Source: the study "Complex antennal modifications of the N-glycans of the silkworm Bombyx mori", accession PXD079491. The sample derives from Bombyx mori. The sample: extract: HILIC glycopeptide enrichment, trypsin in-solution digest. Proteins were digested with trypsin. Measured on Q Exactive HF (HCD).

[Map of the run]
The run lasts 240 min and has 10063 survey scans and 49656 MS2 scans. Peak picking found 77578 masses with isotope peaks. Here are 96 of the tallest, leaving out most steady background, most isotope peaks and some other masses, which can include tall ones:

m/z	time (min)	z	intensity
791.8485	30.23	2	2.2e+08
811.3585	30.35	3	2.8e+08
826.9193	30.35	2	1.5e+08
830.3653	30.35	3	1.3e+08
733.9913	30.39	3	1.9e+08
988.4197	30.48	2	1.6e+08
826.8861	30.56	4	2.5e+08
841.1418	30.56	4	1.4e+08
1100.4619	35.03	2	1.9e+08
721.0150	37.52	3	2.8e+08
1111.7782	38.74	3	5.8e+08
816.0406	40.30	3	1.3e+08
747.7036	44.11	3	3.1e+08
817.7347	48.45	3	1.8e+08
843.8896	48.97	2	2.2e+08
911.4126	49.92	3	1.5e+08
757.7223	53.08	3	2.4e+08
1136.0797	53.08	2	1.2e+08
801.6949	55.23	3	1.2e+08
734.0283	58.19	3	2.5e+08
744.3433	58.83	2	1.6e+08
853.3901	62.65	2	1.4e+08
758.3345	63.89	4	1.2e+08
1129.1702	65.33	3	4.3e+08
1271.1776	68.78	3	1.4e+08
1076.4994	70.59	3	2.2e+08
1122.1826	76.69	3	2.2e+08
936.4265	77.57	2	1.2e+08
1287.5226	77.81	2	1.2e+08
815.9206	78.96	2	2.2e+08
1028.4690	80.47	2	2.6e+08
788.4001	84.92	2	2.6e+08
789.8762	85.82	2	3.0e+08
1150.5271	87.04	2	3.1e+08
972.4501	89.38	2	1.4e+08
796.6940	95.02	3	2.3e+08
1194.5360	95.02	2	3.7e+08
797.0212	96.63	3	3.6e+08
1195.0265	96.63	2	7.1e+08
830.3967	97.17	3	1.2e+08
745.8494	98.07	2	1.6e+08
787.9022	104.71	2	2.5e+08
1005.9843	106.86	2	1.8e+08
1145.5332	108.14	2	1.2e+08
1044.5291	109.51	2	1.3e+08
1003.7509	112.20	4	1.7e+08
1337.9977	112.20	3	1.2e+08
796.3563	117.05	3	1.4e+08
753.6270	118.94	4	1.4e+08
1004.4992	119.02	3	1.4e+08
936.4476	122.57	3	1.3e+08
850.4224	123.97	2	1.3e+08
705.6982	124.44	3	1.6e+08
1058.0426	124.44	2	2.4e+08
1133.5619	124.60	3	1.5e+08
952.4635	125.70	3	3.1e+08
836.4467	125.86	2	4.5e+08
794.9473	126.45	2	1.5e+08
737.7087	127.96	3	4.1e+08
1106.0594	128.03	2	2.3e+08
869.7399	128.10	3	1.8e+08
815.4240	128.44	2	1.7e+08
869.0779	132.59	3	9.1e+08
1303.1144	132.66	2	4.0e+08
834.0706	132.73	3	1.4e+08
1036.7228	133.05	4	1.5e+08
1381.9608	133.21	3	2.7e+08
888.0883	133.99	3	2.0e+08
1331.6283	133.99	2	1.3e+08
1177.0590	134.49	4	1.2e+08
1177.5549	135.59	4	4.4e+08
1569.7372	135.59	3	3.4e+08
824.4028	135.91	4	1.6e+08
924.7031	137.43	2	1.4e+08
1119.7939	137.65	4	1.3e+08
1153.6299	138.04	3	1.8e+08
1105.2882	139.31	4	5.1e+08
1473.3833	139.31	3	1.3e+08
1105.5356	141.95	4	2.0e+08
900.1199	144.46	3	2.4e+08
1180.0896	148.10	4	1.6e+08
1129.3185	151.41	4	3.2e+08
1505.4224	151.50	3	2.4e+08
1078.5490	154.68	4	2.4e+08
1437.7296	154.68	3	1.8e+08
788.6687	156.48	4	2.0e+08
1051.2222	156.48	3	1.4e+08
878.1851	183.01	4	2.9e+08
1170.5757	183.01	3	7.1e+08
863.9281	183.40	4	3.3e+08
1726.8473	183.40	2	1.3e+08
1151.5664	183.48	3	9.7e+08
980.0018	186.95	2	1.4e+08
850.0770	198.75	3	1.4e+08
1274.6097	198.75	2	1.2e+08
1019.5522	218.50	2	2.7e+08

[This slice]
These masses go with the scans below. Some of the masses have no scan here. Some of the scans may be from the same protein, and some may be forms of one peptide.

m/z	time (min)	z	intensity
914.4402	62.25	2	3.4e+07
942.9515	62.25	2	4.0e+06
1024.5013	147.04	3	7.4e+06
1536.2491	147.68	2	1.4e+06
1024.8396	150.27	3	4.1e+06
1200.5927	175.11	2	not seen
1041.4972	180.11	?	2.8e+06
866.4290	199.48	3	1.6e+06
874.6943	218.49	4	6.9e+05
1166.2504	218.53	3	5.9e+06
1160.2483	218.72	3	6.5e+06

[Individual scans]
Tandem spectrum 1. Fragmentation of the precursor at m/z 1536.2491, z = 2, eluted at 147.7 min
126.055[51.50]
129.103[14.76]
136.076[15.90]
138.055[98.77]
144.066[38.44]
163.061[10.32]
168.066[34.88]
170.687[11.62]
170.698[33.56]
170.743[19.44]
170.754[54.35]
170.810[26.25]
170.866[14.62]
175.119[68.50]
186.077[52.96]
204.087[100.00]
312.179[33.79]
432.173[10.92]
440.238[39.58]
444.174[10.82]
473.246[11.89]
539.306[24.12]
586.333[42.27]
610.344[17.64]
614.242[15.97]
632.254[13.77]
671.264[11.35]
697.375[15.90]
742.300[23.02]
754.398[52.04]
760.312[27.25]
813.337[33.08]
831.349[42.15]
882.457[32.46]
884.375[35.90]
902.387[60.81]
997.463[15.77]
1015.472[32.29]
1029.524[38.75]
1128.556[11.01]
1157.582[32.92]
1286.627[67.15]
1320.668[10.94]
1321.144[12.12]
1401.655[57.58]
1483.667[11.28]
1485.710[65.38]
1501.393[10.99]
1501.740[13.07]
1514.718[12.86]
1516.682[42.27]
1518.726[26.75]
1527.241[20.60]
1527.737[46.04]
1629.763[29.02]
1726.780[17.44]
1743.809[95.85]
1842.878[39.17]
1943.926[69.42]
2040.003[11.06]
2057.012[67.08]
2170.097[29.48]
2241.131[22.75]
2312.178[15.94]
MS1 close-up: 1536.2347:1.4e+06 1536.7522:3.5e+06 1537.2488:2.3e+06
Rank 1: TSQDEAGAAAILTVNLDDEQFQGSAVQHR 99%
Peak assignments: 175.119: y1, 312.179: y2, 440.238: y3, 539.306: y4, 610.344: y5, 697.375: y6, 754.398: y7, 882.457: y8, 1029.524: y9, 1157.582: y10, 1286.627: y11, 1401.655: y12, 1516.682: y13, 1629.763: y14, 1743.809: y15, 1842.878: y16, 1943.926: y17, 2057.012: y18, 2170.097: y19, 2241.131: y20, 2312.178: y21, 1320.668: y25(2+), 1485.710: y28(2+), 432.173: b4, 632.254: b6, 760.312: b8, 831.349: b9, 902.387: b10, 1015.472: b11, 1128.556: b12, 1726.780: y15-NH3, 614.242: b6-H2O, 671.264: b7-H2O, 742.300: b8-H2O, 813.337: b9-H2O, 884.375: b10-H2O, 997.463: b11-H2O, 1527.241: precursor-H2O(2+), 1527.737: precursor-NH3(2+), 444.174: QDEA internal

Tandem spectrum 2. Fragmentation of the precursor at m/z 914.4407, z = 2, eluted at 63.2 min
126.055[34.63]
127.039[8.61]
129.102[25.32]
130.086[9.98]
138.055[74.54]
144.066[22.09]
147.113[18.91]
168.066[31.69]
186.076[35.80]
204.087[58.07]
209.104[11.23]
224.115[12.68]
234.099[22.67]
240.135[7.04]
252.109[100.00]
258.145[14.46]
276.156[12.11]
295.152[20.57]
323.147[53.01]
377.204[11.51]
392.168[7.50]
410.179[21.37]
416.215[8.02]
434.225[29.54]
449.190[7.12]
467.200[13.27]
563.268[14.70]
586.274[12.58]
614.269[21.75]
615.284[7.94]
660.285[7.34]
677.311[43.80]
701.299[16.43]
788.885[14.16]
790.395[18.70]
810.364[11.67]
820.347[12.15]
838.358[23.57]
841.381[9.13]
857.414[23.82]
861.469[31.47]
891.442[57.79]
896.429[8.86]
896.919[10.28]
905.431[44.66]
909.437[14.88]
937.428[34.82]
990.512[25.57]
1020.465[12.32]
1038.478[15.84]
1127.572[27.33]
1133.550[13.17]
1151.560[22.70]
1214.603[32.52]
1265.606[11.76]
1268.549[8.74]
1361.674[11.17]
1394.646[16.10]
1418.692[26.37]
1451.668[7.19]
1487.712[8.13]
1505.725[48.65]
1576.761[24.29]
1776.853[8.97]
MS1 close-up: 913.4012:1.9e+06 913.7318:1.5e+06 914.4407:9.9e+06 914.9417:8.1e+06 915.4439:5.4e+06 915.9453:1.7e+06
Rank 1: GGHASGFSHVTINEGTEK 99%
Peak assignments: 147.113: y1, 276.156: y2, 377.204: y3, 434.225: y4, 563.268: y5, 677.311: y6, 790.395: y7, 891.442: y8, 990.512: y9, 1127.572: y10, 1214.603: y11, 1361.674: y12, 1418.692: y13, 1505.725: y14, 1576.761: y15, 788.885: y15(2+), 857.414: y16(2+), 252.109: b3, 323.147: b4, 410.179: b5, 467.200: b6, 614.269: b7, 701.299: b8, 838.358: b9, 937.428: b10, 1038.478: b11, 1151.560: b12, 1265.606: b13, 1394.646: b14, 1451.668: b15, 841.381: b17(2+), 129.102: y1-H2O, 130.086: y1-NH3, 258.145: y2-H2O, 416.215: y4-H2O, 660.285: y6-NH3, 1487.712: y14-H2O, 234.099: b3-H2O, 392.168: b5-H2O, 449.190: b6-H2O, 820.347: b9-H2O, 1020.465: b11-H2O, 1133.550: b12-H2O, 224.115: a3, 295.152: a4, 586.274: a7, 810.364: a9, 909.437: a10, 905.431: precursor-H2O(2+), 209.104: HA internal

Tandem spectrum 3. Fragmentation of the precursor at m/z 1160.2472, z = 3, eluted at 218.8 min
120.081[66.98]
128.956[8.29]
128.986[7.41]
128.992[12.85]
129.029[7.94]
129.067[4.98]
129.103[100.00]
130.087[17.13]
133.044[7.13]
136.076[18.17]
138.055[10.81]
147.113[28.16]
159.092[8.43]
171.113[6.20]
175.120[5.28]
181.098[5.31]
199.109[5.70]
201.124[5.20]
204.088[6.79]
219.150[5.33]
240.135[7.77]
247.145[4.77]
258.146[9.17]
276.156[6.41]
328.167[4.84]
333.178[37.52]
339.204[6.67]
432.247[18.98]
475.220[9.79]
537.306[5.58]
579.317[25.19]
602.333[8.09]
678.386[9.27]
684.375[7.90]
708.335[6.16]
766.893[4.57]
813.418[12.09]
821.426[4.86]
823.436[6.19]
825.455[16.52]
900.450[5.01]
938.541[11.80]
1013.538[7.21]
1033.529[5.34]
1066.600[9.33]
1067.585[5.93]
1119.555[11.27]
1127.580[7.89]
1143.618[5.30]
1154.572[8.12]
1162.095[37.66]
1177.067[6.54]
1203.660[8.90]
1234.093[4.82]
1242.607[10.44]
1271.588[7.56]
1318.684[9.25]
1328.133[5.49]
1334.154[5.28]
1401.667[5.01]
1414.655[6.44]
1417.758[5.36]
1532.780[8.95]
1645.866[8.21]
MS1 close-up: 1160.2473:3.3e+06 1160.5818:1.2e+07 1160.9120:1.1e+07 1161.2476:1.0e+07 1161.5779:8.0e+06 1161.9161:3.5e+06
Rank 1: [Gln->pyro-Glu]-QVKPTFESLNNGDC[Carbamidomethyl]FILDVDHQIFVFVGEK 99%
Peak assignments: 147.113: y1, 276.156: y2, 333.178: y3, 432.247: y4, 579.317: y5, 678.386: y6, 825.455: y7, 938.541: y8, 1066.600: y9, 1203.660: y10, 602.333: y10(2+), 1318.684: y11, 1417.758: y12, 1532.780: y13, 766.893: y13(2+), 1645.866: y14, 823.436: y14(2+), 1033.529: y17(2+), 1119.555: y19(2+), 339.204: b3, 537.306: b5, 684.375: b6, 813.418: b7, 900.450: b8, 1013.538: b9, 1127.580: b10, 129.103: y1-H2O, 130.087: y1-NH3, 258.146: y2-H2O, 1154.572: precursor-NH3(3+), 171.113: PT-CO internal, 181.098: PT-H2O internal, 199.109: PT internal, 201.124: SL internal, 219.150: FV-CO internal, 247.145: FV internal, 475.220: PTFE internal, 120.081: Imm-F, 133.044: Imm-C(cam)

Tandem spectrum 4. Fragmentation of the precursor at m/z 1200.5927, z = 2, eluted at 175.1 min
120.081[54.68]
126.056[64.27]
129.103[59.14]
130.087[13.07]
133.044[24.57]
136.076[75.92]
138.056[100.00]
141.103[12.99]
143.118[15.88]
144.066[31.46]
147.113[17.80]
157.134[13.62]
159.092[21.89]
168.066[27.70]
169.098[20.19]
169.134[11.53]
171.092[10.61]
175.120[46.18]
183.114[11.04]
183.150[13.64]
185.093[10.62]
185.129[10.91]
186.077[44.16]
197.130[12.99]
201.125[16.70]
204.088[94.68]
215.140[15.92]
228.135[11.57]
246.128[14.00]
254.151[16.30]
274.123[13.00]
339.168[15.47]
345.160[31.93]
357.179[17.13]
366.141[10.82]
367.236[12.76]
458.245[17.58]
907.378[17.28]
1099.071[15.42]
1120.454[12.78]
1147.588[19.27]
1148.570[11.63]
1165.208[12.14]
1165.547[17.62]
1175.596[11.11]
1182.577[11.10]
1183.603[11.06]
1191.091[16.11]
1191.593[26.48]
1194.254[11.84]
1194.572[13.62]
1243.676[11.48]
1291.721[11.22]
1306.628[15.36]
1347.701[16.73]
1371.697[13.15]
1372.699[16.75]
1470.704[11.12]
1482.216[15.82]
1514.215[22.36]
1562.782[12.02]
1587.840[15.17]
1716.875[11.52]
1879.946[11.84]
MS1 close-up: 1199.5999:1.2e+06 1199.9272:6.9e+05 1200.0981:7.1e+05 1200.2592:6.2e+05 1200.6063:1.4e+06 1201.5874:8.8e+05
Rank 1: GFTWSHWAGTAAAVTRAHRC[Carbamidomethyl]R via the M+1 peak 20%; else EVQYYESKEFLEYFSPAIR via the M+2 peak 15%; else none of these 65%
Peak assignments, assuming the first: 175.120: y1, 1191.091: precursor-H2O(2+), 1191.593: precursor-NH3(2+), 120.081: Imm-F, 133.044: Imm-C(cam), 159.092: Imm-W

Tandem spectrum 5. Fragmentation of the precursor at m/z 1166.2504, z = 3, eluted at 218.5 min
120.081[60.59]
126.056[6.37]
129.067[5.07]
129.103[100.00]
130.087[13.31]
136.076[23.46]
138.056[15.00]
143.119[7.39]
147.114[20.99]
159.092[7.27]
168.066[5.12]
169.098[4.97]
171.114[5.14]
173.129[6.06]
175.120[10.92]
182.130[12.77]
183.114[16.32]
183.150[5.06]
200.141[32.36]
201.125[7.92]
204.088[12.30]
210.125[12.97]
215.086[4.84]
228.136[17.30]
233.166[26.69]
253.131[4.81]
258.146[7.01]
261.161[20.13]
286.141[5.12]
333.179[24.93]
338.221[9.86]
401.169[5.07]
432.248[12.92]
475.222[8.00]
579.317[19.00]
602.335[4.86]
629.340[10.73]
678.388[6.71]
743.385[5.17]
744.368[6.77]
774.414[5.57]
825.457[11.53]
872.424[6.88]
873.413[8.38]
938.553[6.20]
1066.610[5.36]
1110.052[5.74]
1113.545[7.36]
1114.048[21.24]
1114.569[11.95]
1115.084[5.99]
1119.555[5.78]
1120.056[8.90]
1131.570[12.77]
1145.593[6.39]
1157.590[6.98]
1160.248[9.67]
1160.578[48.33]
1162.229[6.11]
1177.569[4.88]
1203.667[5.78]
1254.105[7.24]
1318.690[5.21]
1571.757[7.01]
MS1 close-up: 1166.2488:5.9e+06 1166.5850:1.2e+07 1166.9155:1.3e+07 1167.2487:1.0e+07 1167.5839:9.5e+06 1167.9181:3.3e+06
Compared with scan 3, the neutral mass is about 18.01 Da heavier. Recurring here: scan 3's y6, y7, y8, y9, y10, y10(2+), y11 and y19(2+). Moved by the same mass: that scan's b10 to 1145.593.
Rank 1: QVKPTFESLN[Deamidated]NGDC[Carbamidomethyl]FILDVDHQIFVFVGEK 55%; else QVKPTFESLNN[Deamidated]GDC[Carbamidomethyl]FILDVDHQIFVFVGEK 30%; else QVKPTFESLNNGDC[Carbamidomethyl]FILDVDHQIFVFVGEK via the M+1 peak 5%
Peak assignments, assuming the first: 147.114: y1, 333.179: y3, 432.248: y4, 579.317: y5, 678.388: y6, 825.457: y7, 938.553: y8, 1066.610: y9, 1203.667: y10, 602.335: y10(2+), 1318.690: y11, 1119.555: y19(2+), 228.136: b2, 1145.593: b10, 129.103: y1-H2O, 130.087: y1-NH3, 258.146: y2-H2O, 210.125: b2-H2O, 338.221: b3-H2O, 200.141: a2, 1160.248: precursor-H2O(3+), 1160.578: precursor-NH3(3+), 173.129: SL-CO internal, 183.114: SL-H2O internal, 201.125: SL internal, 233.166: FI-CO internal, 261.161: FI internal, 286.141: VGE internal, 475.222: PTFE internal, 120.081: Imm-F, 1120.056: y19(2+)+i

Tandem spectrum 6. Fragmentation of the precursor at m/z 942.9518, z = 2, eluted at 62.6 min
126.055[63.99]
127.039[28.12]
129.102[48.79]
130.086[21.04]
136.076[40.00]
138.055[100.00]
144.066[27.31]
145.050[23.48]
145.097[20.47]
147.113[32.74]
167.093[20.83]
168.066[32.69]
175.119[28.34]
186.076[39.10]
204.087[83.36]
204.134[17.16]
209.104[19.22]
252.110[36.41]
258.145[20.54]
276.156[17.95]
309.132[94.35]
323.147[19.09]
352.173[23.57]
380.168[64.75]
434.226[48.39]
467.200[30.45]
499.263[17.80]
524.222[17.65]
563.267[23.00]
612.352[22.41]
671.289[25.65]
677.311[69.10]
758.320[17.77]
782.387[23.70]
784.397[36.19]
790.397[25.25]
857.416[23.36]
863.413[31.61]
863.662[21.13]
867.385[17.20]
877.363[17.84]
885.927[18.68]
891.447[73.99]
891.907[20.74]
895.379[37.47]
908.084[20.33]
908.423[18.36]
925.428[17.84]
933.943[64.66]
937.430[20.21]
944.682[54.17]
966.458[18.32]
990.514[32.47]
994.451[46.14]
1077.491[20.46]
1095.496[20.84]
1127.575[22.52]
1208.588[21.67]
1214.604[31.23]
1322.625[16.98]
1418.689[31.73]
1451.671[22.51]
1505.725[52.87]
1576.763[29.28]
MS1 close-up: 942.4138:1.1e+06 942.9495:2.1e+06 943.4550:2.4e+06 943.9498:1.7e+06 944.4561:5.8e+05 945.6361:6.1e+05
Compared with scan 2, this peptide measures about 57.02 Da heavier. Recurring here: scan 2's y8, y9, y10, y11, y13, y14, y15 and y16(2+). Shifted by that mass: that scan's b3 to 309.132, b4 to 380.168, b5 to 467.200, b6 to 524.222, b7 to 671.289.
Rank 1: [Carbamidomethyl]-GGHASGFSHVTINEGTEK 85%; else none of these 15%
Peak assignments: 147.113: y1, 276.156: y2, 434.226: y4, 563.267: y5, 677.311: y6, 790.397: y7, 891.447: y8, 990.514: y9, 1127.575: y10, 1214.604: y11, 1418.689: y13, 1505.725: y14, 1576.763: y15, 857.416: y16(2+), 885.927: y17(2+), 309.132: b3, 380.168: b4, 467.200: b5, 524.222: b6, 671.289: b7, 758.320: b8, 895.379: b9, 994.451: b10, 1095.496: b11, 1208.588: b12, 1322.625: b13, 1451.671: b14, 129.102: y1-H2O, 130.086: y1-NH3, 258.145: y2-H2O, 877.363: b9-H2O, 1077.491: b11-H2O, 352.173: a4, 867.385: a9, 966.458: a10, 933.943: precursor-H2O(2+), 209.104: HA internal

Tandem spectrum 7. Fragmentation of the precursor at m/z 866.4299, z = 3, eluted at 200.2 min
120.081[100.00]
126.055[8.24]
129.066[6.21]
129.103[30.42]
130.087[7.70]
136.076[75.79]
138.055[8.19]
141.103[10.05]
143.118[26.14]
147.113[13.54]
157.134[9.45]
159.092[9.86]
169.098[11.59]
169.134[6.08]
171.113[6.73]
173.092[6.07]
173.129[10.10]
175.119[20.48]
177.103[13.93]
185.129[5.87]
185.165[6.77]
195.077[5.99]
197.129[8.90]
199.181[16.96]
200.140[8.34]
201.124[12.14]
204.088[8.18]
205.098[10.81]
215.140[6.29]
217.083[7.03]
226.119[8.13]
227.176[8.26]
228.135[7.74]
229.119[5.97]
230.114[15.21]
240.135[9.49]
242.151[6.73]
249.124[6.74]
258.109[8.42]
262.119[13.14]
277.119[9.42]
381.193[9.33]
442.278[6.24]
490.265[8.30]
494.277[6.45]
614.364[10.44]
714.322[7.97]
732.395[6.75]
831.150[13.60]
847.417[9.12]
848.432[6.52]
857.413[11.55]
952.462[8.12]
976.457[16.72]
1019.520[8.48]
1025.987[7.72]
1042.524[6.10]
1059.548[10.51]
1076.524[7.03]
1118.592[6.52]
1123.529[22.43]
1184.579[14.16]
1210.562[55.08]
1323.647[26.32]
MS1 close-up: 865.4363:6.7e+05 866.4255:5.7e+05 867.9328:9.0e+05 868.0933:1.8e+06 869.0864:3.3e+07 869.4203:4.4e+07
Rank 1: TQFGLFYSGDSYIVLNTTGDKDR 90%
Peak assignments: 175.119: y1, 1019.520: y9, 1118.592: y10, 952.462: y17(2+), 1025.987: y18(2+), 1184.579: y21(2+), 230.114: b2, 857.413: b7, 120.081: Imm-F, 136.076: Imm-Y

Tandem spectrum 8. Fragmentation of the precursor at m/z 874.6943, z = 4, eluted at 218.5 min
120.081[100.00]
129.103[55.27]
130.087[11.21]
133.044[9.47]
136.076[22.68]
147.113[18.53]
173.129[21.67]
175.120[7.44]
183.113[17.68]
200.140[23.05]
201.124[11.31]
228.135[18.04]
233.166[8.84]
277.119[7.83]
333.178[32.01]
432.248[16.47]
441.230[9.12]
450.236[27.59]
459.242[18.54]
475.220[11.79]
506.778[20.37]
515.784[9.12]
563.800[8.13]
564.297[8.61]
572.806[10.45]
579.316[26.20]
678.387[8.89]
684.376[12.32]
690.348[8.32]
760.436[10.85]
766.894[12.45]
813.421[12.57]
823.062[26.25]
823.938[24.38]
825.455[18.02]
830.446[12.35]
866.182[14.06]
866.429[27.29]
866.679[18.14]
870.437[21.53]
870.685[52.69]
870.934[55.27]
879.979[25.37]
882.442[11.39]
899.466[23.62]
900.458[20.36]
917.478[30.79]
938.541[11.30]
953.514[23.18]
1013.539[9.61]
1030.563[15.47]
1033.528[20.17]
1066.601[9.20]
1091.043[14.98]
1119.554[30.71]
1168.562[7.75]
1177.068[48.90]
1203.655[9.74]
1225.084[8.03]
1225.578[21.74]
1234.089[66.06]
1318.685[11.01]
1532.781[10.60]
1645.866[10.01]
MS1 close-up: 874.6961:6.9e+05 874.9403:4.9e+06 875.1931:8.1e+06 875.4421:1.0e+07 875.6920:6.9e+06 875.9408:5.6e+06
Relative to scan 3, this peptide measures about 17.03 Da heavier. Recurring here: that scan's y9, y10, y11, y13, y13(2+), y14, y17(2+) and y19(2+). Moved by the same mass: that scan's b7 to 830.446, b8 to 917.478, b9 to 1030.563.
Rank 1: QVKPTFESLNNGDC[Carbamidomethyl]FILDVDHQIFVFVGEK 99%
Peak assignments: 147.113: y1, 333.178: y3, 432.248: y4, 579.316: y5, 678.387: y6, 825.455: y7, 938.541: y8, 1066.601: y9, 1203.655: y10, 1318.685: y11, 1532.781: y13, 766.894: y13(2+), 1645.866: y14, 879.979: y15(2+), 953.514: y16(2+), 1033.528: y17(2+), 1091.043: y18(2+), 1119.554: y19(2+), 228.135: b2, 830.446: b7, 917.478: b8, 459.242: b8(2+), 1030.563: b9, 515.784: b9(2+), 572.806: b10(2+), 129.103: y1-H2O, 130.087: y1-NH3, 1225.084: y21-NH3(2+), 684.376: b6-NH3, 813.421: b7-NH3, 899.466: b8-H2O, 900.458: b8-NH3, 450.236: b8-H2O(2+), 1013.539: b9-NH3, 506.778: b9-H2O(2+), 563.800: b10-H2O(2+), 564.297: b10-NH3(2+), 200.140: a2, 870.437: precursor-NH3(4+), 173.129: SL-CO internal, 183.113: SL-H2O internal, 201.124: SL internal, 277.119: FE internal, 475.220: PTFE internal, 120.081: Imm-F, 133.044: Imm-C(cam), 870.685: precursor-NH3(4+)+i, 870.934: precursor-NH3(4+)+2i, 1225.578: y21-NH3(2+)+i

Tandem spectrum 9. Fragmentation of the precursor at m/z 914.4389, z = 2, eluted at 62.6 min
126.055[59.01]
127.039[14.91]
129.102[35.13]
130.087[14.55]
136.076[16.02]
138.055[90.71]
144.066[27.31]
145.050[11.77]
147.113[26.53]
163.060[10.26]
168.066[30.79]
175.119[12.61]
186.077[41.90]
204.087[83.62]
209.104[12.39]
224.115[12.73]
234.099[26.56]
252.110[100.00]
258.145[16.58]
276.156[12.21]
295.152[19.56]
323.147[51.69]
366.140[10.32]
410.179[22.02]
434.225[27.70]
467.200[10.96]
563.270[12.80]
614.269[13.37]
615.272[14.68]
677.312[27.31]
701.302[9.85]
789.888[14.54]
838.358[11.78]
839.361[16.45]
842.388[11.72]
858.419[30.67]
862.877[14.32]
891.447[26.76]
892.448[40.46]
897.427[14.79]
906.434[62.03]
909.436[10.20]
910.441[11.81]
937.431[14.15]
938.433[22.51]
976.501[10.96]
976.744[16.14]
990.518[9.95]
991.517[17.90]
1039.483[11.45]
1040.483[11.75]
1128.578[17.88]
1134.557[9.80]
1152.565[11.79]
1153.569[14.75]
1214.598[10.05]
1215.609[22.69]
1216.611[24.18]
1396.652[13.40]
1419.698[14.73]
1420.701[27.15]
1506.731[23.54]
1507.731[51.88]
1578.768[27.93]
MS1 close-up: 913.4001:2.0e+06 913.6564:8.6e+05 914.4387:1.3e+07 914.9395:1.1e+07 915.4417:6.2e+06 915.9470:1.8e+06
Same precursor as scan 2. Recurring here: that scan's y1, y2, y4, y5, y6, y8, y9 and y11.
Rank 1: GGHASGFSHVTINEGTEK 99%
Peak assignments: 147.113: y1, 276.156: y2, 434.225: y4, 563.270: y5, 677.312: y6, 891.447: y8, 990.518: y9, 1214.598: y11, 252.110: b3, 323.147: b4, 410.179: b5, 467.200: b6, 614.269: b7, 701.302: b8, 838.358: b9, 937.431: b10, 129.102: y1-H2O, 130.087: y1-NH3, 258.145: y2-H2O, 234.099: b3-H2O, 224.115: a3, 295.152: a4, 909.436: a10, 910.441: a10+i

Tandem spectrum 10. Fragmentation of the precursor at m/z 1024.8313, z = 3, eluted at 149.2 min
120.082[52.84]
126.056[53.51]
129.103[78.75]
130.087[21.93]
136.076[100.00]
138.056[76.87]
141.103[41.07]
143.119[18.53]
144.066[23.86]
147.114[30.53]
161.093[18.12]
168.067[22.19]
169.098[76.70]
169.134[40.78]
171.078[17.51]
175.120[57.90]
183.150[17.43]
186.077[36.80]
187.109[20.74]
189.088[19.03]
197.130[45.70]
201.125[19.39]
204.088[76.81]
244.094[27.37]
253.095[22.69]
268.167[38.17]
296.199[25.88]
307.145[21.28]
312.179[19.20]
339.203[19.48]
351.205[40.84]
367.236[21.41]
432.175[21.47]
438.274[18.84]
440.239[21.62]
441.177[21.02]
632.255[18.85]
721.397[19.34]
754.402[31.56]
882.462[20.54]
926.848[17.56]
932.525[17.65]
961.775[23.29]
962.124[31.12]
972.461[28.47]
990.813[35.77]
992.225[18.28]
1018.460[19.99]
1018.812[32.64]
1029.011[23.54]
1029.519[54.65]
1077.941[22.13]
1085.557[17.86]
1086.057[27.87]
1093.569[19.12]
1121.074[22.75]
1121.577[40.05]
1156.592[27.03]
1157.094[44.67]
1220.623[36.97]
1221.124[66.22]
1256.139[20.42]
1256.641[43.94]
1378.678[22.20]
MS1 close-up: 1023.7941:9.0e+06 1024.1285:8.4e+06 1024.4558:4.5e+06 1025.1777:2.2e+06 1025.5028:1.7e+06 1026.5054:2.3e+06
Rank 1: TSQDEAGAAAILTVNLDDEQFQGSAVQHR via the M+1 peak 80%; else none of these 20%
Peak assignments: 175.120: y1, 312.179: y2, 440.239: y3, 754.402: y7, 882.462: y8, 1029.519: y9, 972.461: y17(2+), 1029.011: y18(2+), 1085.557: y19(2+), 1121.074: y20(2+), 1156.592: y21(2+), 1220.623: y23(2+), 1256.139: y24(2+), 990.813: y28(3+), 189.088: b2, 432.175: b4, 632.255: b6, 171.078: b2-H2O, 161.093: a2, 120.082: Imm-F, 1086.057: y19(2+)+i, 1121.577: y20(2+)+i, 1157.094: y21(2+)+i, 1221.124: y23(2+)+i, 1256.641: y24(2+)+i

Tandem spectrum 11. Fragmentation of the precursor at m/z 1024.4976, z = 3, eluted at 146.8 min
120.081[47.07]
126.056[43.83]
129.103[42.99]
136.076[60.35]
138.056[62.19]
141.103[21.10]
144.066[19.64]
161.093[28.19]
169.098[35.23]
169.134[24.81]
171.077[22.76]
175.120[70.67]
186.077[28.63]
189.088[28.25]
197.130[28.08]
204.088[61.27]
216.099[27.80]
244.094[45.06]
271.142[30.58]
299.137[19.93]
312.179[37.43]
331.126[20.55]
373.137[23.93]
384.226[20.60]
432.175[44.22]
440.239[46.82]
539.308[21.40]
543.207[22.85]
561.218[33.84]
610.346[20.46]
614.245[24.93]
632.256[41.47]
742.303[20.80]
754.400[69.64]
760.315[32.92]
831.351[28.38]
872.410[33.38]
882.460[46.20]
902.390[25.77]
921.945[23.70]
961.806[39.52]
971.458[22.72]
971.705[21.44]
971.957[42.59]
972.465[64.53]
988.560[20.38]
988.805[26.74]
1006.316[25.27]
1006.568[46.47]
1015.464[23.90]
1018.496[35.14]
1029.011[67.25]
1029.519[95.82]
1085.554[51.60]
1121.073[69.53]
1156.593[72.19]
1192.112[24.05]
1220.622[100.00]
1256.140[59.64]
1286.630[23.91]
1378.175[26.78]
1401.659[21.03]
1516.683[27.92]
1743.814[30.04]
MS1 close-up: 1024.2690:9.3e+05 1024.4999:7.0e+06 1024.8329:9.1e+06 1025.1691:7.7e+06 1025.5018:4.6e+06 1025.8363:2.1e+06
Same neutral mass as scan 1, at another charge. Recurring here: scan 1's y5, y7, y8, y9, y11, y12, y13 and y15.
Rank 1: TSQDEAGAAAILTVNLDDEQFQGSAVQHR 99%
Peak assignments: 175.120: y1, 312.179: y2, 440.239: y3, 539.308: y4, 610.346: y5, 754.400: y7, 882.460: y8, 1029.519: y9, 1286.630: y11, 1401.659: y12, 1516.683: y13, 1743.814: y15, 872.410: y15(2+), 921.945: y16(2+), 972.465: y17(2+), 1029.011: y18(2+), 1085.554: y19(2+), 1121.073: y20(2+), 1156.593: y21(2+), 1192.112: y22(2+), 1220.622: y23(2+), 1256.140: y24(2+), 1378.175: y26(2+), 961.806: y27(3+), 189.088: b2, 432.175: b4, 561.218: b5, 632.256: b6, 760.315: b8, 831.351: b9, 902.390: b10, 171.077: b2-H2O, 299.137: b3-H2O, 543.207: b5-H2O, 614.245: b6-H2O, 742.303: b8-H2O, 161.093: a2, 1018.496: precursor-H2O(3+), 216.099: SQ internal, 244.094: QD internal, 271.142: AGAA internal, 331.126: SQD internal, 373.137: QDE internal, 120.081: Imm-F

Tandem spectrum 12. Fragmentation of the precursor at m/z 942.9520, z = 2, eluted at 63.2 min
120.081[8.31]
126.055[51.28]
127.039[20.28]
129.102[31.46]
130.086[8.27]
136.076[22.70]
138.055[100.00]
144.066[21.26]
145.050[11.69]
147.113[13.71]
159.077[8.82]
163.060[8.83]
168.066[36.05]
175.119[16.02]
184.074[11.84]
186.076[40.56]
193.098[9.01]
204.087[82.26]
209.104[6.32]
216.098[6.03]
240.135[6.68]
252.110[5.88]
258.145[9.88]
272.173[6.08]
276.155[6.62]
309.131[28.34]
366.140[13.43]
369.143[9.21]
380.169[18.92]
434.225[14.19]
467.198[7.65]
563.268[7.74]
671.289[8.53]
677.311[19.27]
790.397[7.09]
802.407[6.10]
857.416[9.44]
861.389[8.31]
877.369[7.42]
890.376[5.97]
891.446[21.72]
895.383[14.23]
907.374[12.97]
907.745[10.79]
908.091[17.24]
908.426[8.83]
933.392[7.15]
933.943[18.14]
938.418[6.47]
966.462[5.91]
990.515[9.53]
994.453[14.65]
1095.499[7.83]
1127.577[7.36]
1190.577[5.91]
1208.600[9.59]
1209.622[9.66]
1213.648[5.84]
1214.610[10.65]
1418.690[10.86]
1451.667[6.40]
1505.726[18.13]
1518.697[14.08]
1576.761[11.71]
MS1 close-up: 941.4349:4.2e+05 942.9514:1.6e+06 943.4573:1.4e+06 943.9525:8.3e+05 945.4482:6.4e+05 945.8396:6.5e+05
The same precursor as scan 6. Shared peaks include that scan's y8, y9, y10, y11, y13, y14, y15 and y16(2+).
Rank 1: [Carbamidomethyl]-GGHASGFSHVTINEGTEK 65%; else none of these 35%
Peak assignments: 147.113: y1, 276.155: y2, 434.225: y4, 563.268: y5, 677.311: y6, 790.397: y7, 891.446: y8, 990.515: y9, 1127.577: y10, 1214.610: y11, 1418.690: y13, 1505.726: y14, 1576.761: y15, 857.416: y16(2+), 309.131: b3, 380.169: b4, 467.198: b5, 671.289: b7, 895.383: b9, 994.453: b10, 1095.499: b11, 1451.667: b14, 129.102: y1-H2O, 130.086: y1-NH3, 258.145: y2-H2O, 877.369: b9-H2O, 1190.577: b12-H2O, 861.389: b17-NH3(2+), 966.462: a10, 933.943: precursor-H2O(2+), 216.098: ASG internal, 120.081: Imm-F

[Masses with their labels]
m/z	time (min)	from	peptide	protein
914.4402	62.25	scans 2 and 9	GGHASGFSHVTINEGTEK	Gelsolin-like domain-containing protein (A0A8R1WEF7)
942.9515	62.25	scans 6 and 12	[Carbamidomethyl]-GGHASGFSHVTINEGTEK	Gelsolin-like domain-containing protein (A0A8R1WEF7)
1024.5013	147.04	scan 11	TSQDEAGAAAILTVNLDDEQFQGSAVQHR	Gelsolin-like domain-containing protein (A0A8R1WEF7)
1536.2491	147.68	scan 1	TSQDEAGAAAILTVNLDDEQFQGSAVQHR	Gelsolin-like domain-containing protein (A0A8R1WEF7)
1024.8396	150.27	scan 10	TSQDEAGAAAILTVNLDDEQFQGSAVQHR via the M+1 peak (uncertain)	Gelsolin-like domain-containing protein (A0A8R1WEF7), if the peptide is right
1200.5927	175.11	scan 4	GFTWSHWAGTAAAVTRAHRC[Carbamidomethyl]R via the M+1 peak (only a guess)	-
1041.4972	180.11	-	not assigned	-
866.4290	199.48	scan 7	TQFGLFYSGDSYIVLNTTGDKDR	Gelsolin-like domain-containing protein (A0A8R1WEF7)
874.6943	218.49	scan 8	QVKPTFESLNNGDC[Carbamidomethyl]FILDVDHQIFVFVGEK	Gelsolin-like domain-containing protein (A0A8R1WEF7)
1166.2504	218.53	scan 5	QVKPTFESLN[Deamidated]NGDC[Carbamidomethyl]FILDVDHQIFVFVGEK (uncertain)	Gelsolin-like domain-containing protein (A0A8R1WEF7)
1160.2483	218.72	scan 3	[Gln->pyro-Glu]-QVKPTFESLNNGDC[Carbamidomethyl]FILDVDHQIFVFVGEK	Gelsolin-like domain-containing protein (A0A8R1WEF7)

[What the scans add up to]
- Scans 1, 2, 3, 5, 6, 7, 8, 9 and 11: 4 peptides of Gelsolin-like domain-containing protein (A0A8R1WEF7). These scans cover residues 33-55, 68-96, 119-136 and 151-180 of its 351 residues. Scans 10 and 12 may belong here too.